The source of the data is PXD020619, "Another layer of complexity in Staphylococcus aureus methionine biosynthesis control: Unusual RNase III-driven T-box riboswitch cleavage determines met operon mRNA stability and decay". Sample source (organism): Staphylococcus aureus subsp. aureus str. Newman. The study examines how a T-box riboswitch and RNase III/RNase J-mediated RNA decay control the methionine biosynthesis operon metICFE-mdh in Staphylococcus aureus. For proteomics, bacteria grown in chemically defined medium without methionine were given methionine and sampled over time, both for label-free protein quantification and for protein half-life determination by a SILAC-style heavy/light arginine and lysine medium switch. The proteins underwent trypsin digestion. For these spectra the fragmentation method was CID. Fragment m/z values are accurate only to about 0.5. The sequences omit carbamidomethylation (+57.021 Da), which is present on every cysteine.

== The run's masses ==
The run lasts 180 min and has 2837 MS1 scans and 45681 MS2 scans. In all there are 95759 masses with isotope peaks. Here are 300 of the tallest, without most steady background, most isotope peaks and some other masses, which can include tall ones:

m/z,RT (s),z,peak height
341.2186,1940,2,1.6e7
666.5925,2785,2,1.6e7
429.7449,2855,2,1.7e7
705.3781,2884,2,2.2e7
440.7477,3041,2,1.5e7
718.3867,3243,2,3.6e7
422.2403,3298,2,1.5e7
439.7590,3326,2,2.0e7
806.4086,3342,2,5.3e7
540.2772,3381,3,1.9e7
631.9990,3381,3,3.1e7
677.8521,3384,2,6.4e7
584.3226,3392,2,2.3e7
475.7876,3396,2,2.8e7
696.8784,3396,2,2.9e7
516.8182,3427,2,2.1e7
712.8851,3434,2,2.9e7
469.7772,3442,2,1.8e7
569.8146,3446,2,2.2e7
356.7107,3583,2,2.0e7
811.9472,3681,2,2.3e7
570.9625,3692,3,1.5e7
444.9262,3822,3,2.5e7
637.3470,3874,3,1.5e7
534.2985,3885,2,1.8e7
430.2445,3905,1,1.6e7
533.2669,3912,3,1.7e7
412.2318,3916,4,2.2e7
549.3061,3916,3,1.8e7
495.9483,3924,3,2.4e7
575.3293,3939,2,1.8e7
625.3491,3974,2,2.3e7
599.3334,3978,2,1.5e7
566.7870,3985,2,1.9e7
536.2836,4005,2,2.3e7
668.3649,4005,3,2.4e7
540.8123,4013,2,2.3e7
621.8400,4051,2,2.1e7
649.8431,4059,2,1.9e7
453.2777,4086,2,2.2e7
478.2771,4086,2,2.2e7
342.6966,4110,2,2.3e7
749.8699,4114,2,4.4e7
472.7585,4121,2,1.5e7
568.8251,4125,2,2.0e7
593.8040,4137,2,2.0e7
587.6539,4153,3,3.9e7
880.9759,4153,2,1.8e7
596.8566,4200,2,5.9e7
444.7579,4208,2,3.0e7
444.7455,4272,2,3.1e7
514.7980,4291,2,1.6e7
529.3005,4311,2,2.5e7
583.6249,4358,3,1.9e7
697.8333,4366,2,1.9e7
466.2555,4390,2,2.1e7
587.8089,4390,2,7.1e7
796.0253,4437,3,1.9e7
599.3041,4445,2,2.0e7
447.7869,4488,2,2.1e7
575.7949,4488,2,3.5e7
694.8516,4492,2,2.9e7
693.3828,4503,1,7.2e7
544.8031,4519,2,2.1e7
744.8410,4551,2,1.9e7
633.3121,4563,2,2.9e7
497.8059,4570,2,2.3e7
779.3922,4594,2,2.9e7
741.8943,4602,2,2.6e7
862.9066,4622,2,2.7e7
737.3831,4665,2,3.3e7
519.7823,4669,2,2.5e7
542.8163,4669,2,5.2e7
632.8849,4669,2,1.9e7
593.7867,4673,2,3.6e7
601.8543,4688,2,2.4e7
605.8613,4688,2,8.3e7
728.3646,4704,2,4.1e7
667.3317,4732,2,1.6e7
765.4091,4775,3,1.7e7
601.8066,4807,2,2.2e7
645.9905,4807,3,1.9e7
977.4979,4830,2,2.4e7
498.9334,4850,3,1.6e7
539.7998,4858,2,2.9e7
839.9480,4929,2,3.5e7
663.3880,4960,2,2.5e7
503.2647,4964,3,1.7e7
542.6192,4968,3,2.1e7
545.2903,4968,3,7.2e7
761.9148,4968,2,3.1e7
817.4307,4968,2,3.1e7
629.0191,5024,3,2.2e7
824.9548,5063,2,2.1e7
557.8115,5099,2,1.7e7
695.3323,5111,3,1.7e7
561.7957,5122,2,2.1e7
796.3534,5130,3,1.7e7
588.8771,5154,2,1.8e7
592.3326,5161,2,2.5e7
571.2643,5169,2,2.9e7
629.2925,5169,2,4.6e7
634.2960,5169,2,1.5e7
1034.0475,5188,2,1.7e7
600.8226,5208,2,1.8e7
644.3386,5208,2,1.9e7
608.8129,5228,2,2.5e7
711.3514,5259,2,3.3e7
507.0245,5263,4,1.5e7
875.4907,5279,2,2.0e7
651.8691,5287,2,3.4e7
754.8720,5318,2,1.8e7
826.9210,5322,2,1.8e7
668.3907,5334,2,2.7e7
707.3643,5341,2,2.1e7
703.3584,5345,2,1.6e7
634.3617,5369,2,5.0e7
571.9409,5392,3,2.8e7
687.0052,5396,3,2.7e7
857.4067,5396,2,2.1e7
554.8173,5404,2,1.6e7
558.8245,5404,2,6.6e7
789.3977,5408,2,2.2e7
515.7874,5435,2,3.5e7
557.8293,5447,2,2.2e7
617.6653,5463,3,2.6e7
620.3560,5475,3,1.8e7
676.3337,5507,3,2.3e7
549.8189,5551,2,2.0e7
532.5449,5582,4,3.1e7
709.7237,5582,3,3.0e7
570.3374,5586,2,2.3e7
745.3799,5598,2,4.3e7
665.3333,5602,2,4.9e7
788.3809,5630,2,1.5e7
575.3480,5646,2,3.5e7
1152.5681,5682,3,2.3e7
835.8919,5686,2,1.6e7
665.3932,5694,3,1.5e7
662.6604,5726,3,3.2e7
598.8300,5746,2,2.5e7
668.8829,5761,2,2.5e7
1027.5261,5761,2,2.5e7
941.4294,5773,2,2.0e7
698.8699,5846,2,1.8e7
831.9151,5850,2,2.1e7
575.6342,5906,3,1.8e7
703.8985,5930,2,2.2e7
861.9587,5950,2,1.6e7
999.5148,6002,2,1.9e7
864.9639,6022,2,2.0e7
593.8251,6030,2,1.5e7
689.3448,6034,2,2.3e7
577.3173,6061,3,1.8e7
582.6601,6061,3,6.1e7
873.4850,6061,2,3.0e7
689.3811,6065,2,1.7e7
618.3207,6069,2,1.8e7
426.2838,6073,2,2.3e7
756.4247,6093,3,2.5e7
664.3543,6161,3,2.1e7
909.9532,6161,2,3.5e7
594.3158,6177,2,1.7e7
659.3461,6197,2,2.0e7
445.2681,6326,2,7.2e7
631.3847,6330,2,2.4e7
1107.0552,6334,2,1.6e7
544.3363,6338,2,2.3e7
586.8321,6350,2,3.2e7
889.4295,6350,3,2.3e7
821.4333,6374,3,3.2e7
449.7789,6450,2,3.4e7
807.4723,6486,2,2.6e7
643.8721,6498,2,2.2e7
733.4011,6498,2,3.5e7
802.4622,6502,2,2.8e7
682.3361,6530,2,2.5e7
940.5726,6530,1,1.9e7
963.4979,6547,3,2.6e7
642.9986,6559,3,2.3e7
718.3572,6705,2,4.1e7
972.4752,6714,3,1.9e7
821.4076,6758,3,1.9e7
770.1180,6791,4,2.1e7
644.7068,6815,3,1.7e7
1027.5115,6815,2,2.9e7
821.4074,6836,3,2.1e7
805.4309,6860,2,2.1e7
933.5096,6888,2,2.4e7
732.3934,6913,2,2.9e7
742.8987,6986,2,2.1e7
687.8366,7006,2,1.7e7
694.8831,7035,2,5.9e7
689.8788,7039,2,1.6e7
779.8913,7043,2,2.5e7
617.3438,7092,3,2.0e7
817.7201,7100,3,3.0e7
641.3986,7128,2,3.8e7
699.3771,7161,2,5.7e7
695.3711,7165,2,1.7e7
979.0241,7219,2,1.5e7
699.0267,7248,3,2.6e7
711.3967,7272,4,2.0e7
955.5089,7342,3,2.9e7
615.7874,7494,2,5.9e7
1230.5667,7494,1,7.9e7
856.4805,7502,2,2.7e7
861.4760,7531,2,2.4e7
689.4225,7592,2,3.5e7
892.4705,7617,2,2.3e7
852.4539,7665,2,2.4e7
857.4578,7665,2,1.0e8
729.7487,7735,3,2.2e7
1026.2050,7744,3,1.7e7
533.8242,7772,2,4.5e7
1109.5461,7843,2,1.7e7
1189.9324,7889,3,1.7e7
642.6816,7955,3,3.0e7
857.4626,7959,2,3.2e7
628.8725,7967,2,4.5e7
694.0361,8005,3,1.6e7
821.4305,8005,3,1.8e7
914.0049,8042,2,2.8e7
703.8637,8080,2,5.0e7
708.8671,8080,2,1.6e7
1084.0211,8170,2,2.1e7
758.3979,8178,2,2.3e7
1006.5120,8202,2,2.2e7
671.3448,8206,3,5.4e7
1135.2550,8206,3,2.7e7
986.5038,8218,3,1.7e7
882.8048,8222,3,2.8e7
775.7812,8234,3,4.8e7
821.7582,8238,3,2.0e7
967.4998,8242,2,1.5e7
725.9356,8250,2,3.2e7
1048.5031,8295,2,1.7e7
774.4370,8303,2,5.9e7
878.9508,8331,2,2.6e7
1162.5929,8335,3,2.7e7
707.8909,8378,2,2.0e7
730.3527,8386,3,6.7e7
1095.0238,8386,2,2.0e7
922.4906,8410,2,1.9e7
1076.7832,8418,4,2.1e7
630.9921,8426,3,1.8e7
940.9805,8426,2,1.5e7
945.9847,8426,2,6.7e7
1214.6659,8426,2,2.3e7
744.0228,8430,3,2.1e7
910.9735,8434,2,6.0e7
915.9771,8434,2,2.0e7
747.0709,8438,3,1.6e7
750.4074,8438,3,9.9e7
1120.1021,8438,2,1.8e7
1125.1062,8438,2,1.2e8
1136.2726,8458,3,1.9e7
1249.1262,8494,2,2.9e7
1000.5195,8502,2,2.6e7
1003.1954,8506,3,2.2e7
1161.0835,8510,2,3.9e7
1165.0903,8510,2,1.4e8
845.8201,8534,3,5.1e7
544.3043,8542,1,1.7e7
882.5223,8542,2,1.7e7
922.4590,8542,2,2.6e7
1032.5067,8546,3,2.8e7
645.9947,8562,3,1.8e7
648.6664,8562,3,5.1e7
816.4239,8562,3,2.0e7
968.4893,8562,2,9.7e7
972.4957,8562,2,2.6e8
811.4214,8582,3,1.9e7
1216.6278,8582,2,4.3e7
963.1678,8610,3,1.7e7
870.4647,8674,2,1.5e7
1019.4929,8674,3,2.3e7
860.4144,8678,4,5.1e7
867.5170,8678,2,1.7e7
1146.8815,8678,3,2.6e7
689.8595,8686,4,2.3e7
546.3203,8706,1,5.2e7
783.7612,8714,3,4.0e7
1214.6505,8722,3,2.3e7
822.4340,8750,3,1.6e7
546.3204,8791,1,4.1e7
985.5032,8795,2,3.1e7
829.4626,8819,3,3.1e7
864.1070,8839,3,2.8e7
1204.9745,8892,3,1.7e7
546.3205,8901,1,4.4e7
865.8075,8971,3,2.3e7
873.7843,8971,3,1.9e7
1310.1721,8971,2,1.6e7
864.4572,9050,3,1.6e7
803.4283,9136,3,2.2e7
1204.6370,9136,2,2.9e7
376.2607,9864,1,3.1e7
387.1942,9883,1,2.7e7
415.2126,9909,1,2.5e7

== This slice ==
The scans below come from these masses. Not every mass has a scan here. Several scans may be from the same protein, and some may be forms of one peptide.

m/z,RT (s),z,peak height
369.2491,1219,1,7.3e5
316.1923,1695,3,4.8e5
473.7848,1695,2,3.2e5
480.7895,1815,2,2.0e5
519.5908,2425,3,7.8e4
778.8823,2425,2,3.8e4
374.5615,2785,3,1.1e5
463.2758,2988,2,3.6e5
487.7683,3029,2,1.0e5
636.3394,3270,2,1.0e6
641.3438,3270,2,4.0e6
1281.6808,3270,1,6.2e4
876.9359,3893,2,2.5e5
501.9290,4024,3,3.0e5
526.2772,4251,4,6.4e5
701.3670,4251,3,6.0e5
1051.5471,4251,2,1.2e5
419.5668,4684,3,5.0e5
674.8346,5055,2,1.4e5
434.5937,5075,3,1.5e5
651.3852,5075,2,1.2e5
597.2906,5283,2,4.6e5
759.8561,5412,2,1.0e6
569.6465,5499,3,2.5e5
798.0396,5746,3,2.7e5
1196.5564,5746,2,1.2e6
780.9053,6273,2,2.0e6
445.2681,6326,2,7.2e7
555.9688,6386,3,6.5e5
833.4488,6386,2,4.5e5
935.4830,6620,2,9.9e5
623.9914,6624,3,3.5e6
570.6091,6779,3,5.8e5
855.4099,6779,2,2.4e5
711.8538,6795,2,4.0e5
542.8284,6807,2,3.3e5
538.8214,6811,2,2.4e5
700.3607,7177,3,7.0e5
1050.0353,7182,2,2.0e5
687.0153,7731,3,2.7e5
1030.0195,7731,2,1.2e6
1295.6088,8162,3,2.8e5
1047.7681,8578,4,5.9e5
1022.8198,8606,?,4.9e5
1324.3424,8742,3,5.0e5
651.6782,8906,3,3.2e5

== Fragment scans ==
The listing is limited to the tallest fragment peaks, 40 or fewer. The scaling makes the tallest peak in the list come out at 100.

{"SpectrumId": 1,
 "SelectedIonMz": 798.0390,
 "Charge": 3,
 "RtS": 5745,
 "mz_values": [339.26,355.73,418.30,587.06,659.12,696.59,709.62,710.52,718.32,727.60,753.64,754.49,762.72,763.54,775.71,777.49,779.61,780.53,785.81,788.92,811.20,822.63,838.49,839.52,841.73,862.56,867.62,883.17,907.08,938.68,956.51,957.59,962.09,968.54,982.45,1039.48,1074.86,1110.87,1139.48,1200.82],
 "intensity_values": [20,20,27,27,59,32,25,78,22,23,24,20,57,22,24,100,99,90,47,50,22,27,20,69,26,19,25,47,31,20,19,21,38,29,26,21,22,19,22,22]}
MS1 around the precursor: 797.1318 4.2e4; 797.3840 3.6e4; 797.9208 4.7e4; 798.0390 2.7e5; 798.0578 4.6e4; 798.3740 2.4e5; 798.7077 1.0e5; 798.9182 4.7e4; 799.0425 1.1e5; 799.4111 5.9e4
Candidates, best first: {"LSDVDEYNQEFNVEPGNSLSK[Label:13C(6)15N(2)]": "strong, 90%"}
Fragment assignments: 659.12 b6, 710.52 y7, 777.49 b13^2, 785.81 y14^2, 822.63 b7 or y8-NH3, 839.52 y8, 867.62 y15^2, 938.68 y9, 1039.48 y18^2, 1110.87 b20-H2O^2

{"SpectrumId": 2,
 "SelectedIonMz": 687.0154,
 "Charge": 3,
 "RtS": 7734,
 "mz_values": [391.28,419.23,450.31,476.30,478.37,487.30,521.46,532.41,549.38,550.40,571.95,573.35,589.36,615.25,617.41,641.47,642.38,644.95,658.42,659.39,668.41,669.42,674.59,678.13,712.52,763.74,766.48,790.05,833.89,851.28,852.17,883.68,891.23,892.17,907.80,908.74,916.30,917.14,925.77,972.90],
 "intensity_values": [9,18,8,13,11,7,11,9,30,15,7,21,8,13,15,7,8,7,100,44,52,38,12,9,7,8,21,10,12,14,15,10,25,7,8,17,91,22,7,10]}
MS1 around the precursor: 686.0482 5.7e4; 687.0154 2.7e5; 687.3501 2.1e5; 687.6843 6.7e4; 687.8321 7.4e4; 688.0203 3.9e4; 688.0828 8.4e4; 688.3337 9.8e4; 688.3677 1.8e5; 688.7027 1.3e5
Candidates, best first: {"NFQPMNANFGLLPSLETR[Label:13C(6)15N(4)]": "weak, 40%", "something unlisted": "weak, 60%"}
Fragment assignments: 487.30 b4, 571.95 y10^2, 615.25 y5, 674.59 b12^2, 766.48 b14^2, 972.90 y17^2

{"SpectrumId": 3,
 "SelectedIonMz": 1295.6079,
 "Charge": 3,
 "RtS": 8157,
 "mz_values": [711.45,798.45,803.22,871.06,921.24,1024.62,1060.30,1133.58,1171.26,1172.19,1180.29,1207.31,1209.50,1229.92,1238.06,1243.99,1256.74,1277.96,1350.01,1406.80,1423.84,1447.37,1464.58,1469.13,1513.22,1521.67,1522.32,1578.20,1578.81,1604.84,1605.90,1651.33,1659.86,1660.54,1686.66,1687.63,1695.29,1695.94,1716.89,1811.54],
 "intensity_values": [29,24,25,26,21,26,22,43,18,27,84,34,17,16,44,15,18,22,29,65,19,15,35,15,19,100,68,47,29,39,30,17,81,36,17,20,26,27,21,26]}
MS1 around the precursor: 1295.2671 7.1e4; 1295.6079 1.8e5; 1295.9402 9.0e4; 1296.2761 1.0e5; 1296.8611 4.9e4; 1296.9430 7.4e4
Candidates, best first: {"VYTMAYIDDGGGEVFFNYTK[Label:13C(6)15N(2)]PGSDDLNYYTDIPK[Label:13C(6)15N(2)]": "strong, 90%"}
Fragment assignments: 711.45 b6-H2O, 1060.30 y18^2, 1180.29 b21-H2O^2, 1207.31 y20^2, 1350.01 y23^2, 1423.84 b26-H2O^2, 1464.58 y26^2, 1513.22 y27-H2O^2, 1522.32 y27^2, 1578.81 y28^2, 1651.33 y29-H2O^2, 1660.54 y29^2, 1695.94 y30^2

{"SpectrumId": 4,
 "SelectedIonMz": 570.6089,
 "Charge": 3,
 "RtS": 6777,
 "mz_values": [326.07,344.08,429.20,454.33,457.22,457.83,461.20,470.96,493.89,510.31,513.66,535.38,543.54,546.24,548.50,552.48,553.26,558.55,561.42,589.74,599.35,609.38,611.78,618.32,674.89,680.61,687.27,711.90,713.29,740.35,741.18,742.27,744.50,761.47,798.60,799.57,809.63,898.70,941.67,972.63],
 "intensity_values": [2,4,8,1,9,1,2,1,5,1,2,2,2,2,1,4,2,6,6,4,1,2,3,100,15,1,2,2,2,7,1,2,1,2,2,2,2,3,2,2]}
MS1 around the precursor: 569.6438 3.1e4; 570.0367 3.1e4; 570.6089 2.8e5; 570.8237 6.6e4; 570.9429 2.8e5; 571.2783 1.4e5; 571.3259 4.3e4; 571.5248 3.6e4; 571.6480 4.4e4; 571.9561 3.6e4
Candidates, best first: {"ETMIGSMAYYISHAK[Label:13C(6)15N(2)]": "strong, 90%"}
Fragment assignments: 344.08 b3-H2O, 457.22 b4-H2O, 589.74 y10^2, 609.38 y11-H2O^2, 618.32 y11^2, 674.89 y12^2, 740.35 y13^2

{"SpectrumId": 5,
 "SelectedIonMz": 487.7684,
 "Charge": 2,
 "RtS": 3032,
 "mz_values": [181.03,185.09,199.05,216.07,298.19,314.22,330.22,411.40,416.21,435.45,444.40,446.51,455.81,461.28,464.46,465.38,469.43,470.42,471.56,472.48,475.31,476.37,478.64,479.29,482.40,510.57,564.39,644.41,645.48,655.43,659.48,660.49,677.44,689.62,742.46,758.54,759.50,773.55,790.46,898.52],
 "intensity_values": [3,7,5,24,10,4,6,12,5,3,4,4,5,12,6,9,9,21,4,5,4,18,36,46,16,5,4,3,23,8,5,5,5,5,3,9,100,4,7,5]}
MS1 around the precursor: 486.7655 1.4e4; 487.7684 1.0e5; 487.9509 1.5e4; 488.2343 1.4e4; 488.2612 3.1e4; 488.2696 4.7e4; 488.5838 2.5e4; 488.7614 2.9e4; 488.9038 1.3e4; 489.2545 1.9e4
Candidates, best first: {"SQNYALIR[Label:13C(6)15N(4)]": "very strong, 99%"}
Fragment assignments: 185.09 y1, 199.05 b2-NH3, 216.07 b2, 298.19 y2, 330.22 b3, 411.40 y3, 444.40 y7^2, 464.46 y4-H2O, 465.38 y4-NH3, 475.31 b4-H2O, 476.37 b4-NH3, 478.64 precursor-H2O^2, 482.40 y4, 564.39 b5, 645.48 y5, 659.48 b6-H2O, 677.44 b6, 742.46 y6-NH3, 759.50 y6, 773.55 b7-NH3, 790.46 b7

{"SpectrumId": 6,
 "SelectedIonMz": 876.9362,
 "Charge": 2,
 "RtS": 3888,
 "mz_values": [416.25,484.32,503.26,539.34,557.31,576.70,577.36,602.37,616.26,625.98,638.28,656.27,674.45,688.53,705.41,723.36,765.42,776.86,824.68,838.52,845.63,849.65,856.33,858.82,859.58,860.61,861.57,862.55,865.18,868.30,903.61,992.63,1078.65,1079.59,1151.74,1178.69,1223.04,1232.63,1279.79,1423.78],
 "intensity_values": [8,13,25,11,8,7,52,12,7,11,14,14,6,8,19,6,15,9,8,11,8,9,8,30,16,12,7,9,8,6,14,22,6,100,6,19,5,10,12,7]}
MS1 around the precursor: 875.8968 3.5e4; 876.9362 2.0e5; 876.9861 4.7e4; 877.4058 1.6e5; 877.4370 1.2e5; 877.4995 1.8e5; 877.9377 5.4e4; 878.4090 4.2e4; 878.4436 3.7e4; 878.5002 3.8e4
Candidates, best first: {"VTEGSTVSINYVSGSSR[Label:13C(6)15N(4)]": "very strong, 99%"}
Fragment assignments: 416.25 y4, 503.26 y5, 557.31 b6-H2O, 602.37 y6, 656.27 b7-H2O, 674.45 b7, 765.42 y7, 776.86 y15^2, 992.63 y9, 1079.59 y10, 1151.74 b11, 1178.69 y11, 1232.63 b12-H2O, 1279.79 y12, 1423.78 y14

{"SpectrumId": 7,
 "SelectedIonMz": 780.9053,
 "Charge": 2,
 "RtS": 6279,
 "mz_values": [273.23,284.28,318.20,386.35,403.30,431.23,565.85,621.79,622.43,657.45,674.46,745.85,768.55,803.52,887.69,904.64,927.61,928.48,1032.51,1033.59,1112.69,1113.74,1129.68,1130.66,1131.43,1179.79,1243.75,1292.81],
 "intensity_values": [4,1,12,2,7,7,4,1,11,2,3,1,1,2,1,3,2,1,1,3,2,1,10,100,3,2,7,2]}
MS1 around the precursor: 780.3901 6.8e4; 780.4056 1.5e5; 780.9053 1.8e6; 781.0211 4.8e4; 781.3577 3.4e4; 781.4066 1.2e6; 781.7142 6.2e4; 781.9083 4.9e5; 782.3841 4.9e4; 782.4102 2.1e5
Candidates, best first: {"FGILPETEYEINK[Label:13C(6)15N(2)]": "very strong, 99%"}
Fragment assignments: 318.20 b3, 403.30 a4, 431.23 b4, 565.85 y9^2, 622.43 y10^2, 674.46 y5, 904.64 y7, 1033.59 y8, 1112.69 y9-H2O, 1113.74 y9-H2O isotope, 1130.66 y9, 1243.75 y10, 1292.81 b11

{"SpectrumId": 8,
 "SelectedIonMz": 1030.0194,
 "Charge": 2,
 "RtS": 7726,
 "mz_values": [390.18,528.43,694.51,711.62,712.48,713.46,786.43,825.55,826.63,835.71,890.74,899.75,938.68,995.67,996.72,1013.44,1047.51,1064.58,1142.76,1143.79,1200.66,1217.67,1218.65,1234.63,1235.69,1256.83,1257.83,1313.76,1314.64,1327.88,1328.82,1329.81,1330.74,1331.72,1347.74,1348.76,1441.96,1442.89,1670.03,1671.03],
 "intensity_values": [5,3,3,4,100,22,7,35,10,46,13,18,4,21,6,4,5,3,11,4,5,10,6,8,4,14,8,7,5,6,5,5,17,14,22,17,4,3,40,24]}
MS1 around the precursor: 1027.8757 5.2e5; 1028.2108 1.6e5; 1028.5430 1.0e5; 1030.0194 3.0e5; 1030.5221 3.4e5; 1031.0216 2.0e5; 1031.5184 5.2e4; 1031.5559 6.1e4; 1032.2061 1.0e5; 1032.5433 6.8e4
Candidates, best first: {"NFQPMNANFGLLPSLETR[Label:13C(6)15N(4)]": "very strong, 99%"}
Fragment assignments: 390.18 b3, 528.43 y4, 694.51 y6-H2O, 712.48 y6, 713.46 y6 isotope, 786.43 b7-NH3, 825.55 y7, 826.63 y7 isotope, 835.71 y15^2, 890.74 y16-H2O^2, 899.75 y16^2, 938.68 y8, 995.67 y9, 996.72 y9 isotope, 1047.51 b9-NH3, 1064.58 b9, 1142.76 y10, 1143.79 y10 isotope, 1217.67 b11-NH3, 1218.65 b11-NH3 isotope, 1234.63 b11, 1235.69 b11 isotope, 1256.83 y11, 1257.83 y11 isotope, 1327.88 y12, 1328.82 y12 isotope, 1330.74 b12-NH3, 1331.72 b12-NH3 isotope, 1347.74 b12, 1348.76 b12 isotope, 1441.96 y13, 1442.89 y13 isotope, 1670.03 y15, 1671.03 y15 isotope

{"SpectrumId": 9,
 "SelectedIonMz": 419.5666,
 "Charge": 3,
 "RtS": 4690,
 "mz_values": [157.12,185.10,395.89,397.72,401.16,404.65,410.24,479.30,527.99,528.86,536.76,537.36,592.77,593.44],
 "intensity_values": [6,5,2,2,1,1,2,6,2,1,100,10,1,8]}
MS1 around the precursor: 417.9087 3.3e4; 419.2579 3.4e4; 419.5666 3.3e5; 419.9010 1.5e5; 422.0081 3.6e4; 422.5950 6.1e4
Candidates, best first: {"ALDYLENFK[Label:13C(6)15N(2)]K[Label:13C(6)15N(2)]": "strong, 90%"}
Fragment assignments: 157.12 a2, 185.10 b2, 397.72 y6^2, 479.30 y7^2, 527.99 y8-H2O^2, 536.76 y8^2, 593.44 y9^2

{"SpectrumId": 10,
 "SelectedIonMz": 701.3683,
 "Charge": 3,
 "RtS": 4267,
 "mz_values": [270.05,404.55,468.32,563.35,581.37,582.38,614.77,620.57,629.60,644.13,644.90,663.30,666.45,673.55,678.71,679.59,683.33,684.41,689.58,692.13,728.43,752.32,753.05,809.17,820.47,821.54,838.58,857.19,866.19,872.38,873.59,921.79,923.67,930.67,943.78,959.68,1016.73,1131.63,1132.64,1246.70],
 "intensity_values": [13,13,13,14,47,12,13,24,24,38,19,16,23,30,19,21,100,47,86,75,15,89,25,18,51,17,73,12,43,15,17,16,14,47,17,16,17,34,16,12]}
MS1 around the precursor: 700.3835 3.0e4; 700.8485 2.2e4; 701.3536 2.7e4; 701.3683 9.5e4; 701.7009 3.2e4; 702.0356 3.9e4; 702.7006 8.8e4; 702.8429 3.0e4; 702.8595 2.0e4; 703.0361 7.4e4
Candidates, best first: {"ELENITGHTIADSTGEIK[Label:13C(6)15N(2)]R[Label:13C(6)15N(4)]": "very strong, 99%"}
Fragment assignments: 468.32 y13^3 or b4-H2O, 563.35 y4, 581.37 b5-H2O or b11-H2O^2, 620.57 y5, 673.55 y12^2, 752.32 y14^2, 809.17 y15^2, 857.19 y16-H2O^2, 866.19 y16^2, 923.67 y8, 930.67 y17^2, 959.68 b18^2

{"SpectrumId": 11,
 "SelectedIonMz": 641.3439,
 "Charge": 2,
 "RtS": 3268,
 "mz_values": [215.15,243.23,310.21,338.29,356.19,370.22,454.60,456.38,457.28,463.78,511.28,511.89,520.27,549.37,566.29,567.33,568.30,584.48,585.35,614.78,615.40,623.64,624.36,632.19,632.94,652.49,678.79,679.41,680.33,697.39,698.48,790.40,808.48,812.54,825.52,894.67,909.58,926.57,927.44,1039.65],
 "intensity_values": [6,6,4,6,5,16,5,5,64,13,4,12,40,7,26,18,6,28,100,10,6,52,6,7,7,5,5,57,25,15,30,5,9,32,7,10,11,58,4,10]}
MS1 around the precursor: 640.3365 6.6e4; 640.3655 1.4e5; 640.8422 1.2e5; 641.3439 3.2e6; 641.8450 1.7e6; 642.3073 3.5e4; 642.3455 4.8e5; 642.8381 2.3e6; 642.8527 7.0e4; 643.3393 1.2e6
Candidates, best first: {"ELINNIQSGQR[Label:13C(6)15N(4)]": "very strong, 99%"}
Fragment assignments: 215.15 a2, 243.23 b2, 338.29 b3-H2O, 356.19 b3, 370.22 y3, 457.28 y4, 463.78 y8^2, 520.27 y9^2, 566.29 b5-H2O, 584.48 b5, 585.35 y5, 679.41 b6-H2O, 680.33 b6-H2O isotope, 697.39 b6, 698.48 y6, 808.48 b7-NH3, 812.54 y7, 825.52 b7, 894.67 b8-H2O, 909.58 y8-NH3, 926.57 y8, 927.44 y8 isotope, 1039.65 y9

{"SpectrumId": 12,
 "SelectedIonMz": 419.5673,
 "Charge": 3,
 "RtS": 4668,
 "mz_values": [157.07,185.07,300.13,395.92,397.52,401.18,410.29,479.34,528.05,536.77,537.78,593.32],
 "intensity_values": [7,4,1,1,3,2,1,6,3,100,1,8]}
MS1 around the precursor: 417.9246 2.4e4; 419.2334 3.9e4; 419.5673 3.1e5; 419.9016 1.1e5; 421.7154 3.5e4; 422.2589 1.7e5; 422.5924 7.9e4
Same precursor as scan 9 and at about the same time. Shared peaks include that scan's b2, y7^2, y8^2 and y9^2.
Candidates, best first: {"ALDYLENFK[Label:13C(6)15N(2)]K[Label:13C(6)15N(2)]": "strong, 90%"}
Fragment assignments: 157.07 a2, 185.07 b2, 300.13 b3, 401.18 b7-H2O^2, 479.34 y7^2, 536.77 y8^2, 593.32 y9^2

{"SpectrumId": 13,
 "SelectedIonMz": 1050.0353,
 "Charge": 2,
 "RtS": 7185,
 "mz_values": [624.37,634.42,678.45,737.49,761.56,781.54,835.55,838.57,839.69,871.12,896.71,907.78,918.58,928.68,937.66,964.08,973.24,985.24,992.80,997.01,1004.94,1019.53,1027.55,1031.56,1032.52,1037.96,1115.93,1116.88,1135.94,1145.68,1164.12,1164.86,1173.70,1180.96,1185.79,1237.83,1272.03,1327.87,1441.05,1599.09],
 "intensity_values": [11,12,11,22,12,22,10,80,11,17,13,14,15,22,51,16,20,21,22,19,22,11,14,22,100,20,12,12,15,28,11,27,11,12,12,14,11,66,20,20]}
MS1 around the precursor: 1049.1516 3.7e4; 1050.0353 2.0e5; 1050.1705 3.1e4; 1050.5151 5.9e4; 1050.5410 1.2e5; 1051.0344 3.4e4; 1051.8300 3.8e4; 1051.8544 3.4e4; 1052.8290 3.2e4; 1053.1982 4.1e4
Candidates, best first: {"QDDAAGTLYNIVGFQTHLK[Label:13C(6)15N(2)]": "very strong, 99%"}
Fragment assignments: 634.42 y5, 781.54 y6, 835.55 y15^2, 838.57 y7, 839.69 y7 isotope, 871.12 y16^2, 918.58 b9-NH3, 928.68 y17^2, 937.66 y8, 973.24 b18^2, 1031.56 b10-H2O, 1032.52 b10-NH3, 1145.68 b11-NH3, 1164.86 y10, 1327.87 y11, 1441.05 y12, 1599.09 y14

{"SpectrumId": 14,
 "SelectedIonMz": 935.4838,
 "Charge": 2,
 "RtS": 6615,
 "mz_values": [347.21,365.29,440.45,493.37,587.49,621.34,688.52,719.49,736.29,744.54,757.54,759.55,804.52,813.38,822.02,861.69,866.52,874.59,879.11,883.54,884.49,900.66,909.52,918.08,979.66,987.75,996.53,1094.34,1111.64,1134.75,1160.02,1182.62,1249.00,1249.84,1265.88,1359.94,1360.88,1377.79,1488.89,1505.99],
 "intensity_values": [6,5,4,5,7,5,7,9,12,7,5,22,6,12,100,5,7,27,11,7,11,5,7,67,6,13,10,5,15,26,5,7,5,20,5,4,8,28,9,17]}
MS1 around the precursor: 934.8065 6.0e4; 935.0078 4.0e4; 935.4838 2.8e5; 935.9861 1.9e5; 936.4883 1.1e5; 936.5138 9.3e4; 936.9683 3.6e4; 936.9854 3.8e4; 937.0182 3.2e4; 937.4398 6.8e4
Candidates, best first: {"LNHQQDFIDATFTALK[Label:13C(6)15N(2)]": "very strong, 99%"}
Fragment assignments: 347.21 b3-H2O, 365.29 b3, 440.45 y4, 493.37 b4, 587.49 y5, 621.34 b5, 688.52 y6, 719.49 b6-NH3, 736.29 b6, 744.54 y13-H2O^2, 759.55 y7, 822.02 y14^2, 866.52 b7-NH3, 874.59 y8, 879.11 y15^2, 883.54 b7, 979.66 b8-NH3, 987.75 y9, 996.53 b8, 1111.64 b9, 1134.75 y10, 1182.62 b10, 1249.84 y11, 1359.94 y12-H2O, 1360.88 y12-NH3, 1377.79 y12, 1488.89 y13-NH3, 1505.99 y13

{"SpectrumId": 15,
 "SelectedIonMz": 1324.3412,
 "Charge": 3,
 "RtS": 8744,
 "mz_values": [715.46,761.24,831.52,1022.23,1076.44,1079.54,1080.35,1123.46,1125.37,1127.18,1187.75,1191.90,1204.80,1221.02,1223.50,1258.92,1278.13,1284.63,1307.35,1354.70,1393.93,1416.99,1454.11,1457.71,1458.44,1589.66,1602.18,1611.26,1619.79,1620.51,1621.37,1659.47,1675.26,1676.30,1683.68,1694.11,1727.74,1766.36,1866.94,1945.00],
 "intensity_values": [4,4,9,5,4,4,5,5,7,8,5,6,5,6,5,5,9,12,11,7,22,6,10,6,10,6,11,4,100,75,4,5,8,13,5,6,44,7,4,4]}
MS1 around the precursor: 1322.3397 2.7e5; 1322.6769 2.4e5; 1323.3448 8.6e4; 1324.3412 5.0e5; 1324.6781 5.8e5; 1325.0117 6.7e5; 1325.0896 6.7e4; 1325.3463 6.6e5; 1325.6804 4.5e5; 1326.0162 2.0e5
Candidates, best first: {"YELISQPNIQFAGQMTGVEGYVESAASGLVAGINLAHK[Label:13C(6)15N(2)]": "weak, 60%", "something unlisted": "weak, 40%"}
Fragment assignments: 831.52 y8 or b7, 1187.75 y12, 1191.90 y24^2, 1204.80 b22-H2O^2, 1258.92 y13, 1278.13 b23^2, 1284.63 y26^2, 1416.99 y15, 1589.66 b14, 1619.79 y32^2, 1683.68 y33^2

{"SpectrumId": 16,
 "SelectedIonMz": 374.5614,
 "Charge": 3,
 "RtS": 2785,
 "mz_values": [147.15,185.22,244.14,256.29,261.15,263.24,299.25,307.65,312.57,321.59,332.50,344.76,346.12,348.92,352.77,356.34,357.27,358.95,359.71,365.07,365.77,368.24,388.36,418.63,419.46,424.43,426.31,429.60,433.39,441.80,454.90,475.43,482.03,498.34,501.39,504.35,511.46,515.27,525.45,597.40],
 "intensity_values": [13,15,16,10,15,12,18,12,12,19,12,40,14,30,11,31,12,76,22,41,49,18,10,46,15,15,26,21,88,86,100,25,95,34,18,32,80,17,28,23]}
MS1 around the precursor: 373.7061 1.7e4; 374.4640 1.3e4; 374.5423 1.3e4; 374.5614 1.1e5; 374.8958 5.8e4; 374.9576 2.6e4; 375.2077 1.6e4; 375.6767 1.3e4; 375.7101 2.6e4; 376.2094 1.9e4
Candidates, best first: {"R[Label:13C(6)15N(4)]PYAVVQLR[Label:13C(6)15N(4)]": "weak, 50%", "something unlisted": "weak, 50%"}
Fragment assignments: 185.22 y1, 263.24 y4^2, 299.25 b5^2, 426.31 y3, 498.34 b4, 525.45 y4, 597.40 b5

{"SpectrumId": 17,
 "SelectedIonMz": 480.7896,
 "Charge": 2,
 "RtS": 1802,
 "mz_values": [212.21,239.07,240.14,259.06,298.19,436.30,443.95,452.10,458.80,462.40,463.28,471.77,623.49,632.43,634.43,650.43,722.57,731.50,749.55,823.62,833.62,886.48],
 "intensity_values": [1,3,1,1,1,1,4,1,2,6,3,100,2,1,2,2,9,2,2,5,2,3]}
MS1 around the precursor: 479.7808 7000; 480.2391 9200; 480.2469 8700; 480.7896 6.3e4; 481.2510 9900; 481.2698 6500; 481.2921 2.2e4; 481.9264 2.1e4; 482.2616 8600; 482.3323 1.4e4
Candidates, best first: {"HTVAQIVGK[Label:13C(6)15N(2)]": "very strong, 99%"}
Fragment assignments: 212.21 y2, 239.07 b2, 471.77 precursor-H2O^2, 623.49 y6, 632.43 b6-H2O, 650.43 b6, 722.57 y7, 731.50 b7-H2O, 749.55 b7, 823.62 y8

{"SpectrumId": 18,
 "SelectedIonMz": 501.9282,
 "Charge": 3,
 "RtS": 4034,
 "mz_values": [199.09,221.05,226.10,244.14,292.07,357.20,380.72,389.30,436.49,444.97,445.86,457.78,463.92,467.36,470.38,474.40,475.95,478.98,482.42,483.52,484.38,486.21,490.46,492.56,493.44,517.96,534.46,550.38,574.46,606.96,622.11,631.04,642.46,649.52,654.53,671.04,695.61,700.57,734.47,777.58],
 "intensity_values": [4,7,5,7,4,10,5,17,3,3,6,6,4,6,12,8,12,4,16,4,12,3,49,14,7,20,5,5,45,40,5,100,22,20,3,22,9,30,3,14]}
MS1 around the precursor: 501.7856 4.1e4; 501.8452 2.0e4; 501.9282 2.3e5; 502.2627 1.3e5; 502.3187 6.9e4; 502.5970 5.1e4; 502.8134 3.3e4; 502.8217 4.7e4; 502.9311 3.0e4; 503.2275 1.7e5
Candidates, best first: {"NELLSHFINHNR[Label:13C(6)15N(4)]": "very strong, 99%"}
Fragment assignments: 226.10 b2-H2O, 244.14 b2, 357.20 b3, 470.38 b4, 474.40 y7^2, 517.96 y8^2, 550.38 y4, 574.46 y9^2, 631.04 y10^2, 695.61 y11^2

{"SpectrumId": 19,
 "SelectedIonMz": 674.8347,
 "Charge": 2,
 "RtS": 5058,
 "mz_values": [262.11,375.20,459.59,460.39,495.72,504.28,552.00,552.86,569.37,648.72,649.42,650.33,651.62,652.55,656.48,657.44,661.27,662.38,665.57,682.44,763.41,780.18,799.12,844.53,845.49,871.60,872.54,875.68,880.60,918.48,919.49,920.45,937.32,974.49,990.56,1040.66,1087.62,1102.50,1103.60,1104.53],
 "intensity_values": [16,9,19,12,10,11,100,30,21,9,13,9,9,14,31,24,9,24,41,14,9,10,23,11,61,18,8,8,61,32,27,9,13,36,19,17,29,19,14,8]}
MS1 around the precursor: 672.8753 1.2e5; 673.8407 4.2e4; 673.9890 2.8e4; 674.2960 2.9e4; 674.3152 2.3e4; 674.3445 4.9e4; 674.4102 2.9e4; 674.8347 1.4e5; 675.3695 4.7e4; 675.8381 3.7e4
Candidates, best first: unidentified

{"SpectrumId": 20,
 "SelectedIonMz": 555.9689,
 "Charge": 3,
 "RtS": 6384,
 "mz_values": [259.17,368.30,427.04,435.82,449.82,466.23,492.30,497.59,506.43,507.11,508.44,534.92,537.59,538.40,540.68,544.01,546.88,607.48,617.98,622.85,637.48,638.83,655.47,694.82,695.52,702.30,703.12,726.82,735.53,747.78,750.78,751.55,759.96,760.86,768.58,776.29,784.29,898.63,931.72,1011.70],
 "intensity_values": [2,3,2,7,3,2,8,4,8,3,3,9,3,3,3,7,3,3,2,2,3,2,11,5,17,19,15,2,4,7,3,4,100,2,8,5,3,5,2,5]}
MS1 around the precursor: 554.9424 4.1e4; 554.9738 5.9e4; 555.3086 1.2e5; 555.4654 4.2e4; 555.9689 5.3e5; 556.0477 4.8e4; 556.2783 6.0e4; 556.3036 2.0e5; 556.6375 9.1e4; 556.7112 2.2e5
Candidates, best first: {"VK[Label:13C(6)15N(2)]EIEQYIK[Label:13C(6)15N(2)]ELEE": "very strong, 99%"}
Fragment assignments: 259.17 y2-H2O, 368.30 b6^2, 449.82 b7^2, 506.43 b8^2, 607.48 b5, 637.48 y5-H2O, 655.47 y5, 695.52 b11^2, 735.53 b6, 759.96 b12^2, 768.58 y6, 898.63 b7, 931.72 y7, 1011.70 b8

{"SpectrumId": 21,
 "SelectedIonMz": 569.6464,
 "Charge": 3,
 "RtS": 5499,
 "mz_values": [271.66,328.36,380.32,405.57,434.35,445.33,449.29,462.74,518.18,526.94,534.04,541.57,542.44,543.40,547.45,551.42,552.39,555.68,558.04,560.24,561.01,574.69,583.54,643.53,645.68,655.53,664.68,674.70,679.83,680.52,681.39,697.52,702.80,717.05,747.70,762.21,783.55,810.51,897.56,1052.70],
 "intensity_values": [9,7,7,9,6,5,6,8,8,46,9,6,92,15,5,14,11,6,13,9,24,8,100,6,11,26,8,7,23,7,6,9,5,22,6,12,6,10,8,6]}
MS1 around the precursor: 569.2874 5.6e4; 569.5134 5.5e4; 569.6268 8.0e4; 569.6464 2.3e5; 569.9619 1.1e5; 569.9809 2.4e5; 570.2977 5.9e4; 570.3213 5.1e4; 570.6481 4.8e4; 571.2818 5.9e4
Candidates, best first: {"IR[Label:13C(6)15N(4)]DFIIIEAYMFR[Label:13C(6)15N(4)]": "weak, 60%", "IR[Label:13C(6)15N(4)]DFIIEIAYMFR[Label:13C(6)15N(4)]": "very weak, 10%", "something unlisted": "very weak, 30%"}
The order of two neighbouring residues is in doubt.
Fragment assignments (first sequence): 271.66 b4^2, 328.36 b5^2, 445.33 y3-H2O, 526.94 y8^2, 541.57 b9^2, 542.44 b4, 543.40 b4 isotope, 583.54 y9^2, 655.53 b5, 680.52 y5-NH3, 697.52 y5, 762.21 b12^2, 1052.70 y8

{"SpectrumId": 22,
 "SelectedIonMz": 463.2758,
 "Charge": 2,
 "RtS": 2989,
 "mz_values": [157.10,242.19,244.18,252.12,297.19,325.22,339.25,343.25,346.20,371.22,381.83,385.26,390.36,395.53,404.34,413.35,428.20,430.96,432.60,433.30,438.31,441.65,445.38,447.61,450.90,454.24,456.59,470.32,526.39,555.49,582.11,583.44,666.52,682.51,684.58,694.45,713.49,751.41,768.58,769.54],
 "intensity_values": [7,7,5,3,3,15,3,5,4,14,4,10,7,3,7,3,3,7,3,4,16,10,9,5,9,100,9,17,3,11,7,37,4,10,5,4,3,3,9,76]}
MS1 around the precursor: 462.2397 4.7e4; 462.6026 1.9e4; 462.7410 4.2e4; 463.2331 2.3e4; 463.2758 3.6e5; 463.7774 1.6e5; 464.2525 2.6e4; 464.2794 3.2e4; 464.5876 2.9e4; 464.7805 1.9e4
Candidates, best first: {"GVSVLVESK[Label:13C(6)15N(2)]": "very strong, 99%"}
Fragment assignments: 157.10 b2, 242.19 y2, 244.18 b3, 325.22 b4-H2O, 343.25 b4, 371.22 y3, 385.26 y7^2, 438.31 b5-H2O, 454.24 precursor-H2O^2, 470.32 y4, 555.49 b6, 583.44 y5, 666.52 b7-H2O, 682.51 y6, 684.58 b7, 751.41 y7-H2O, 769.54 y7

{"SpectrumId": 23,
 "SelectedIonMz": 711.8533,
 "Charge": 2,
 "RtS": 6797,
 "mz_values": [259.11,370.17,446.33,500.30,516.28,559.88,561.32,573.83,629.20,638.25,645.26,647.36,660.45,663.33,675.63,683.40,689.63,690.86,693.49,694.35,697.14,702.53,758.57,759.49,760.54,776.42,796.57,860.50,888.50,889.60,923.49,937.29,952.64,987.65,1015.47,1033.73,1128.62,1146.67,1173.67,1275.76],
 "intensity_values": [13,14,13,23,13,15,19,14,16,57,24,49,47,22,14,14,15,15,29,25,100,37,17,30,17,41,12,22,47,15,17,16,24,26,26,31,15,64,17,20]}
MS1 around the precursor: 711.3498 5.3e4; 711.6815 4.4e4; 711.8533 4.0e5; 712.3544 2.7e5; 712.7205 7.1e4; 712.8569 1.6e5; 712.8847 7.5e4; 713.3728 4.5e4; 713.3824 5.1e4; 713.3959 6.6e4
Candidates, best first: {"EIEQYIKELEE": "very strong, 99%"}
Fragment assignments: 259.11 y2-H2O, 500.30 b4, 573.83 b9^2, 638.25 b10^2 or y10-H2O^2, 645.26 b5-H2O, 647.36 y5, 663.33 b5, 702.53 precursor-H2O^2, 759.49 b6-NH3, 776.42 b6, 923.49 y7, 1015.47 b8-H2O, 1033.73 b8, 1128.62 b9-H2O, 1146.67 b9, 1275.76 b10

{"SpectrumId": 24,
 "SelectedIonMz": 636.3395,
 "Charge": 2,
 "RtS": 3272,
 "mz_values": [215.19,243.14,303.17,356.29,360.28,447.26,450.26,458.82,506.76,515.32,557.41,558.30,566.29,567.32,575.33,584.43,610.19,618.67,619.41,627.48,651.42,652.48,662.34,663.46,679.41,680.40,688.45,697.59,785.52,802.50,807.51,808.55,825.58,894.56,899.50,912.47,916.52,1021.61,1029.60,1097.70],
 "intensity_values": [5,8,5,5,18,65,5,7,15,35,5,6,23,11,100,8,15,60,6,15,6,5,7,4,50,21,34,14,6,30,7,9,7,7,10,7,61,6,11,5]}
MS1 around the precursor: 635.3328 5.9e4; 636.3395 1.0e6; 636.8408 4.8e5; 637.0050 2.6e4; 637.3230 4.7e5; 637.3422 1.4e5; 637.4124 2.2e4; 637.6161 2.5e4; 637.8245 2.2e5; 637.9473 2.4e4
Against scan 11, the neutral mass is about 10.01 Da lighter. Shared peaks include that scan's b2, b3, b5, b6 and b7. Moved by the same mass: scan 11's y3 to 360.28, y4 to 447.26, y5 to 575.33, y6 to 688.45, y7 to 802.50.
Candidates, best first: {"ELINNIQSGQR": "very strong, 99%"}
Fragment assignments: 215.19 a2, 243.14 b2, 303.17 y2, 356.29 b3, 360.28 y3, 447.26 y4, 458.82 y8^2, 515.32 y9^2, 557.41 y5-H2O, 558.30 y5-NH3, 566.29 b5-H2O, 575.33 y5, 584.43 b5, 627.48 precursor-H2O^2, 679.41 b6-H2O, 688.45 y6, 697.59 b6, 785.52 y7-NH3, 802.50 y7, 807.51 b7-H2O, 808.55 b7-NH3, 825.58 b7, 894.56 b8-H2O, 899.50 y8-NH3, 912.47 b8, 916.52 y8, 1029.60 y9, 1097.70 b10

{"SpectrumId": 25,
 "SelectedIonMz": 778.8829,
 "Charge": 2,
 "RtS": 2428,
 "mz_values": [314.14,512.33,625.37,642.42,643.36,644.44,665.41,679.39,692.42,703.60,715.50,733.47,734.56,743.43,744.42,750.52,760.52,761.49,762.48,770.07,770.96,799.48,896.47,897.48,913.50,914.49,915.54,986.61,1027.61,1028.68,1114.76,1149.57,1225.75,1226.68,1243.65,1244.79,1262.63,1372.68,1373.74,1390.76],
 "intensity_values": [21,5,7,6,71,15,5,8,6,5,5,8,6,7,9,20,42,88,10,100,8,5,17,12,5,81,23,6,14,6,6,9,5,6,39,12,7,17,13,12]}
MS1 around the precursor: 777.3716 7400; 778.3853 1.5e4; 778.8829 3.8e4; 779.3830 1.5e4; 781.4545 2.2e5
Candidates, best first: {"R[Label:13C(6)15N(4)]QIYNNDISEER[Label:13C(6)15N(4)]": "very strong, 99%"}
Fragment assignments: 314.14 y2, 512.33 y4-H2O, 625.37 y5-H2O, 643.36 y5, 644.44 y5 isotope, 770.07 precursor-H2O^2, 799.48 b6, 896.47 b7-H2O, 914.49 b7, 915.54 b7 isotope, 986.61 y8, 1027.61 b8, 1028.68 b8 isotope, 1114.76 b9, 1149.57 y9, 1225.75 b10-H2O, 1226.68 b10-NH3, 1243.65 b10, 1244.79 b10 isotope, 1262.63 y10, 1372.68 b11, 1373.74 b11 isotope, 1390.76 y11

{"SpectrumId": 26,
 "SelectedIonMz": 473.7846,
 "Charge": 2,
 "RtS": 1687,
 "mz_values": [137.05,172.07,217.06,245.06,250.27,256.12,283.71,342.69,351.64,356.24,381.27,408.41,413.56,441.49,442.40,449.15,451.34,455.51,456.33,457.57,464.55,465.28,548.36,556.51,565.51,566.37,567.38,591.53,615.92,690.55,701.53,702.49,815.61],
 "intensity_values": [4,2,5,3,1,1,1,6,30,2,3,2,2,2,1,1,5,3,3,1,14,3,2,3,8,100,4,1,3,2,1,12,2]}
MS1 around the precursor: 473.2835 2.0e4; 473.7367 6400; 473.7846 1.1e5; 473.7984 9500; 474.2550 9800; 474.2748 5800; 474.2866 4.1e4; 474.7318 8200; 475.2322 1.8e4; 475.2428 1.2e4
Candidates, best first: {"MLK[Label:13C(6)15N(2)]PIGNR[Label:13C(6)15N(4)]": "very strong, 99%"}
Fragment assignments: 217.06 a2, 245.06 b2, 351.64 y6^2, 356.24 y3, 381.27 b3, 451.34 y4-H2O, 464.55 precursor-H2O^2, 566.37 y5, 567.38 y5 isotope, 702.49 y6

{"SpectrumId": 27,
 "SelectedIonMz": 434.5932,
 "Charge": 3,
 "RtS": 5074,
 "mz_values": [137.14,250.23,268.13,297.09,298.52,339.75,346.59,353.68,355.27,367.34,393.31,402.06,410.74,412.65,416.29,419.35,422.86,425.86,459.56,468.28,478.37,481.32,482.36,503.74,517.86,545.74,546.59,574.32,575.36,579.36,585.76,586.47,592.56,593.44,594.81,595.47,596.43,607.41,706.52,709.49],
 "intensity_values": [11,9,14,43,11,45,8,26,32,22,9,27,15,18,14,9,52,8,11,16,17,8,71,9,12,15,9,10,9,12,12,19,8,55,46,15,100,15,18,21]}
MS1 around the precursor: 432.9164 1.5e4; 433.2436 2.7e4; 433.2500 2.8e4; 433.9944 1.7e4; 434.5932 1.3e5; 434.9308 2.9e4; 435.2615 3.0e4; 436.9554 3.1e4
Candidates, best first: {"LK[Label:13C(6)15N(2)]EVDLNDVLK[Label:13C(6)15N(2)]": "very strong, 99%"}
Fragment assignments: 137.14 y1-H2O, 250.23 b2, 268.13 y2, 297.09 b5^2, 353.68 b6^2, 355.27 y6^2, 367.34 y3, 410.74 b7^2, 412.65 y7^2, 468.28 b8^2, 478.37 b4, 482.36 y4, 517.86 b9^2 or y9-H2O^2, 574.32 b10^2, 579.36 y5-NH3, 593.44 b5, 594.81 y10^2, 596.43 y5, 706.52 b6, 709.49 y6

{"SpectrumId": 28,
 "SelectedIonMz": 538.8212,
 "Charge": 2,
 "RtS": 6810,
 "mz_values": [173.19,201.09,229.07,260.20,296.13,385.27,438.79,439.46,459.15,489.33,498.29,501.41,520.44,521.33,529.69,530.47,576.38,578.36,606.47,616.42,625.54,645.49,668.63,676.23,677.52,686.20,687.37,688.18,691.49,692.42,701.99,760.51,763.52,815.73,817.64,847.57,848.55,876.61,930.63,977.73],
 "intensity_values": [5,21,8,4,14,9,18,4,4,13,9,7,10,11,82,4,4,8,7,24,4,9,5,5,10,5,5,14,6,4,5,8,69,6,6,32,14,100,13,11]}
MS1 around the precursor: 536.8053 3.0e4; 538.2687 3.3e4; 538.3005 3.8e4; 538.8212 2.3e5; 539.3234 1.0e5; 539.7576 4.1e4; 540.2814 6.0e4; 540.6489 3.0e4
Candidates, best first: {"VTLFDQIIK": "very strong, 99%"}
Fragment assignments: 173.19 a2, 201.09 b2, 260.20 y2, 296.13 b3-H2O, 438.79 y7^2, 489.33 y8^2, 501.41 y4, 529.69 precursor-H2O^2, 576.38 b5, 616.42 y5, 687.37 b6-NH3, 763.52 y6, 817.64 b7, 876.61 y7, 930.63 b8, 977.73 y8

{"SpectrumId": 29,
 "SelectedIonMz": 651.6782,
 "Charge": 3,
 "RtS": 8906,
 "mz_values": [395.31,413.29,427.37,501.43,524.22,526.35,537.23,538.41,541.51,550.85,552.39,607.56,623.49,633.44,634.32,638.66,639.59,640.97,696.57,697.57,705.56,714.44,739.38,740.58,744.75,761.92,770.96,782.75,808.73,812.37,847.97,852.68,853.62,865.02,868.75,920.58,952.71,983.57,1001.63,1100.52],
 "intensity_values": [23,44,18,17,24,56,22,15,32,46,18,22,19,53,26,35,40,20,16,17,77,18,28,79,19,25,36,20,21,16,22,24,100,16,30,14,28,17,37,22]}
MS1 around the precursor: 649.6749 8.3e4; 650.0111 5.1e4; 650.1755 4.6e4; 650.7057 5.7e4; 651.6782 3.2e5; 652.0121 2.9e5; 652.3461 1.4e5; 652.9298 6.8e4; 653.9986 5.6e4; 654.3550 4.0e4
Candidates, best first: {"EEATEVVNEVITLLEEK[Label:13C(6)15N(2)]": "very strong, 99%"}
Fragment assignments: 395.31 y3-H2O, 413.29 y3, 427.37 y7^2, 501.43 b9^2, 526.35 y4, 541.51 y9^2, 550.85 b10^2, 607.56 b11^2, 639.59 y5, 697.57 y12^2, 705.56 b13-H2O^2, 714.44 b13^2, 740.58 y6, 761.92 y13^2 or b14-H2O^2, 770.96 b14^2, 847.97 y15^2, 853.62 y7, 952.71 y8, 983.57 b9-H2O, 1001.63 b9, 1100.52 b10

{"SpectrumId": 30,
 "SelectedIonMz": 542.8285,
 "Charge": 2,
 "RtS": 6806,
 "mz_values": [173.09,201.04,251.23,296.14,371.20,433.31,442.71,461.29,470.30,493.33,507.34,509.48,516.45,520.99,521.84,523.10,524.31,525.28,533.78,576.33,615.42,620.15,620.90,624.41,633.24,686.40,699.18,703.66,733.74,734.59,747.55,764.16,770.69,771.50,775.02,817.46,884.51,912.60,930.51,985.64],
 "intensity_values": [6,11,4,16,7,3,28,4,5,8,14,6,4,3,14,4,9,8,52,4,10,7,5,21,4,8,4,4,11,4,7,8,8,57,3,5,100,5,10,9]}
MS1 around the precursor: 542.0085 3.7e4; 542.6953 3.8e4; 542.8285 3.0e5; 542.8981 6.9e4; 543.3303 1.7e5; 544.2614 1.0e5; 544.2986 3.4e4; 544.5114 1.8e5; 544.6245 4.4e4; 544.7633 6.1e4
Compared with scan 28, the neutral mass is about 8.01 Da heavier. The peaks in common include scan 28's b2, b5, b7 and b8. Shifted by that mass, divided by the ion's charge: that scan's y4 to 509.48, y5 to 624.41, y6 to 771.50, y7 to 884.51, y7^2 to 442.71.
Candidates, best first: {"VTLFDQIIK[Label:13C(6)15N(2)]": "very strong, 99%"}
Fragment assignments: 173.09 a2, 201.04 b2, 251.23 y2-NH3, 296.14 b3-H2O, 433.31 a4, 442.71 y7^2, 461.29 b4, 493.33 y8^2, 509.48 y4, 533.78 precursor-H2O^2, 576.33 b5, 624.41 y5, 686.40 b6-H2O, 771.50 y6, 817.46 b7, 884.51 y7, 912.60 b8-H2O, 930.51 b8, 985.64 y8

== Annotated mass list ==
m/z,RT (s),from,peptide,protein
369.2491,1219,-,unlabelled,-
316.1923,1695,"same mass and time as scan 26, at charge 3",MLK[Label:13C(6)15N(2)]PIGNR[Label:13C(6)15N(4)],groES
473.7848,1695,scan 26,MLK[Label:13C(6)15N(2)]PIGNR[Label:13C(6)15N(4)],groES
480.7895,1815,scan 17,HTVAQIVGK[Label:13C(6)15N(2)],cinA
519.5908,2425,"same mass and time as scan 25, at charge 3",R[Label:13C(6)15N(4)]QIYNNDISEER[Label:13C(6)15N(4)],Uncharacterized protein (A0A0H3KFQ4)
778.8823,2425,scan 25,R[Label:13C(6)15N(4)]QIYNNDISEER[Label:13C(6)15N(4)],Uncharacterized protein (A0A0H3KFQ4)
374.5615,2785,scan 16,R[Label:13C(6)15N(4)]PYAVVQLR[Label:13C(6)15N(4)] (uncertain),"trmFO, if the peptide is right"
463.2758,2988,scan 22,GVSVLVESK[Label:13C(6)15N(2)],purR
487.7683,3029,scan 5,SQNYALIR[Label:13C(6)15N(4)],cinA
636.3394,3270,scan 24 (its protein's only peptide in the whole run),ELINNIQSGQR,"Preprotein translocase, YajC subunit (A0A0H3KGW9) (rests on one peptide)"
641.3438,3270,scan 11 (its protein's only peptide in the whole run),ELINNIQSGQR[Label:13C(6)15N(4)],"Preprotein translocase, YajC subunit (A0A0H3KGW9) (rests on one peptide)"
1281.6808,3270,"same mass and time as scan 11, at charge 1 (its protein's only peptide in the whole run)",ELINNIQSGQR[Label:13C(6)15N(4)],"Preprotein translocase, YajC subunit (A0A0H3KGW9) (rests on one peptide)"
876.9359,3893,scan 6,VTEGSTVSINYVSGSSR[Label:13C(6)15N(4)],purR
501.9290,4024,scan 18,NELLSHFINHNR[Label:13C(6)15N(4)],cinA
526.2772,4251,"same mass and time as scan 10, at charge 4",ELENITGHTIADSTGEIK[Label:13C(6)15N(2)]R[Label:13C(6)15N(4)],Uncharacterized protein (A0A0H3K6N5)
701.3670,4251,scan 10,ELENITGHTIADSTGEIK[Label:13C(6)15N(2)]R[Label:13C(6)15N(4)],Uncharacterized protein (A0A0H3K6N5)
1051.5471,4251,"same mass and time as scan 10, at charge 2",ELENITGHTIADSTGEIK[Label:13C(6)15N(2)]R[Label:13C(6)15N(4)],Uncharacterized protein (A0A0H3K6N5)
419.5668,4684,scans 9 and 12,ALDYLENFK[Label:13C(6)15N(2)]K[Label:13C(6)15N(2)],trmFO
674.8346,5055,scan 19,unlabelled,-
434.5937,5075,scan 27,LK[Label:13C(6)15N(2)]EVDLNDVLK[Label:13C(6)15N(2)],cinA
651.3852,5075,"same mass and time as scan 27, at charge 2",LK[Label:13C(6)15N(2)]EVDLNDVLK[Label:13C(6)15N(2)],cinA
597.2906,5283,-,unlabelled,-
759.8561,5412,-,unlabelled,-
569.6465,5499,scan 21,IR[Label:13C(6)15N(4)]DFIIIEAYMFR[Label:13C(6)15N(4)] (uncertain),"sarS, if the peptide is right"
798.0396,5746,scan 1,LSDVDEYNQEFNVEPGNSLSK[Label:13C(6)15N(2)],purR
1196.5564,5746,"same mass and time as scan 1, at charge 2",LSDVDEYNQEFNVEPGNSLSK[Label:13C(6)15N(2)],purR
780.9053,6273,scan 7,FGILPETEYEINK[Label:13C(6)15N(2)],Uncharacterized protein (A0A0H3K5X4)
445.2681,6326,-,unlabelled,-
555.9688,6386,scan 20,VK[Label:13C(6)15N(2)]EIEQYIK[Label:13C(6)15N(2)]ELEE,Uncharacterized protein (A0A0H3K5X4)
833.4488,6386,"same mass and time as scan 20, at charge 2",VK[Label:13C(6)15N(2)]EIEQYIK[Label:13C(6)15N(2)]ELEE,Uncharacterized protein (A0A0H3K5X4)
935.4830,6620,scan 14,LNHQQDFIDATFTALK[Label:13C(6)15N(2)],Uncharacterized protein (A0A0H3K6N5)
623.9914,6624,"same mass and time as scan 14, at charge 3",LNHQQDFIDATFTALK[Label:13C(6)15N(2)],Uncharacterized protein (A0A0H3K6N5)
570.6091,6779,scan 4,ETMIGSMAYYISHAK[Label:13C(6)15N(2)],trmFO
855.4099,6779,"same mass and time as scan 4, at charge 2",ETMIGSMAYYISHAK[Label:13C(6)15N(2)],trmFO
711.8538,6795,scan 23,EIEQYIKELEE,Uncharacterized protein (A0A0H3K5X4)
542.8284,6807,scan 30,VTLFDQIIK[Label:13C(6)15N(2)],sarS
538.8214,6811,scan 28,VTLFDQIIK,sarS
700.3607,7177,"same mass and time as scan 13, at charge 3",QDDAAGTLYNIVGFQTHLK[Label:13C(6)15N(2)],trmFO
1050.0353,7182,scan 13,QDDAAGTLYNIVGFQTHLK[Label:13C(6)15N(2)],trmFO
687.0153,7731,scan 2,NFQPMNANFGLLPSLETR[Label:13C(6)15N(4)] (only a guess),"trmFO, if the peptide is right"
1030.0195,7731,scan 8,NFQPMNANFGLLPSLETR[Label:13C(6)15N(4)],trmFO
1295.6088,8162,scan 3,VYTMAYIDDGGGEVFFNYTK[Label:13C(6)15N(2)]PGSDDLNYYTDIPK[Label:13C(6)15N(2)],Uncharacterized protein (A0A0H3K5X4) (or a close relative)
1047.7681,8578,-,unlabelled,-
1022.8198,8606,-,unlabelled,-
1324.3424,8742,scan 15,YELISQPNIQFAGQMTGVEGYVESAASGLVAGINLAHK[Label:13C(6)15N(2)] (uncertain),"trmFO, if the peptide is right"
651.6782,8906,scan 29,EEATEVVNEVITLLEEK[Label:13C(6)15N(2)],purR

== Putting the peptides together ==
- Scans 1, 6, 22 and 29: 4 peptides of Pur operon repressor (purR, A0A0H3KB19). These scans cover residues 78-94, 165-181, 228-236 and 252-272 of its 274 residues.
- Scans 3, 7, 20 and 23: 4 peptides of Uncharacterized protein (NWMN_0229, A0A0H3K5X4). These scans cover residues 29-62 and 138-163 of its 163 residues. 1 of the peptides could also come from a close relative.
- Scans 4, 8, 9, 12 and 13: 4 peptides of Methylenetetrahydrofolate--tRNA-(uracil-5-)-methyltransferase TrmFO (trmFO, A6QGF1). These scans cover residues 266-284, 374-388, 392-409 and 424-433 of its 435 residues. Scans 2, 15 and 16 may belong here too.
- Scans 5, 17, 18 and 27: 4 peptides of Putative competence-damage inducible protein (cinA, A0A0H3K8B0). These scans cover residues 79-87, 162-173, 283-293 and 367-374 of its 383 residues.
- Scans 10 and 14: 2 peptides of Uncharacterized protein (NWMN_0647, A0A0H3K6N5). These scans cover residues 22-40 and 61-76 of its 99 residues.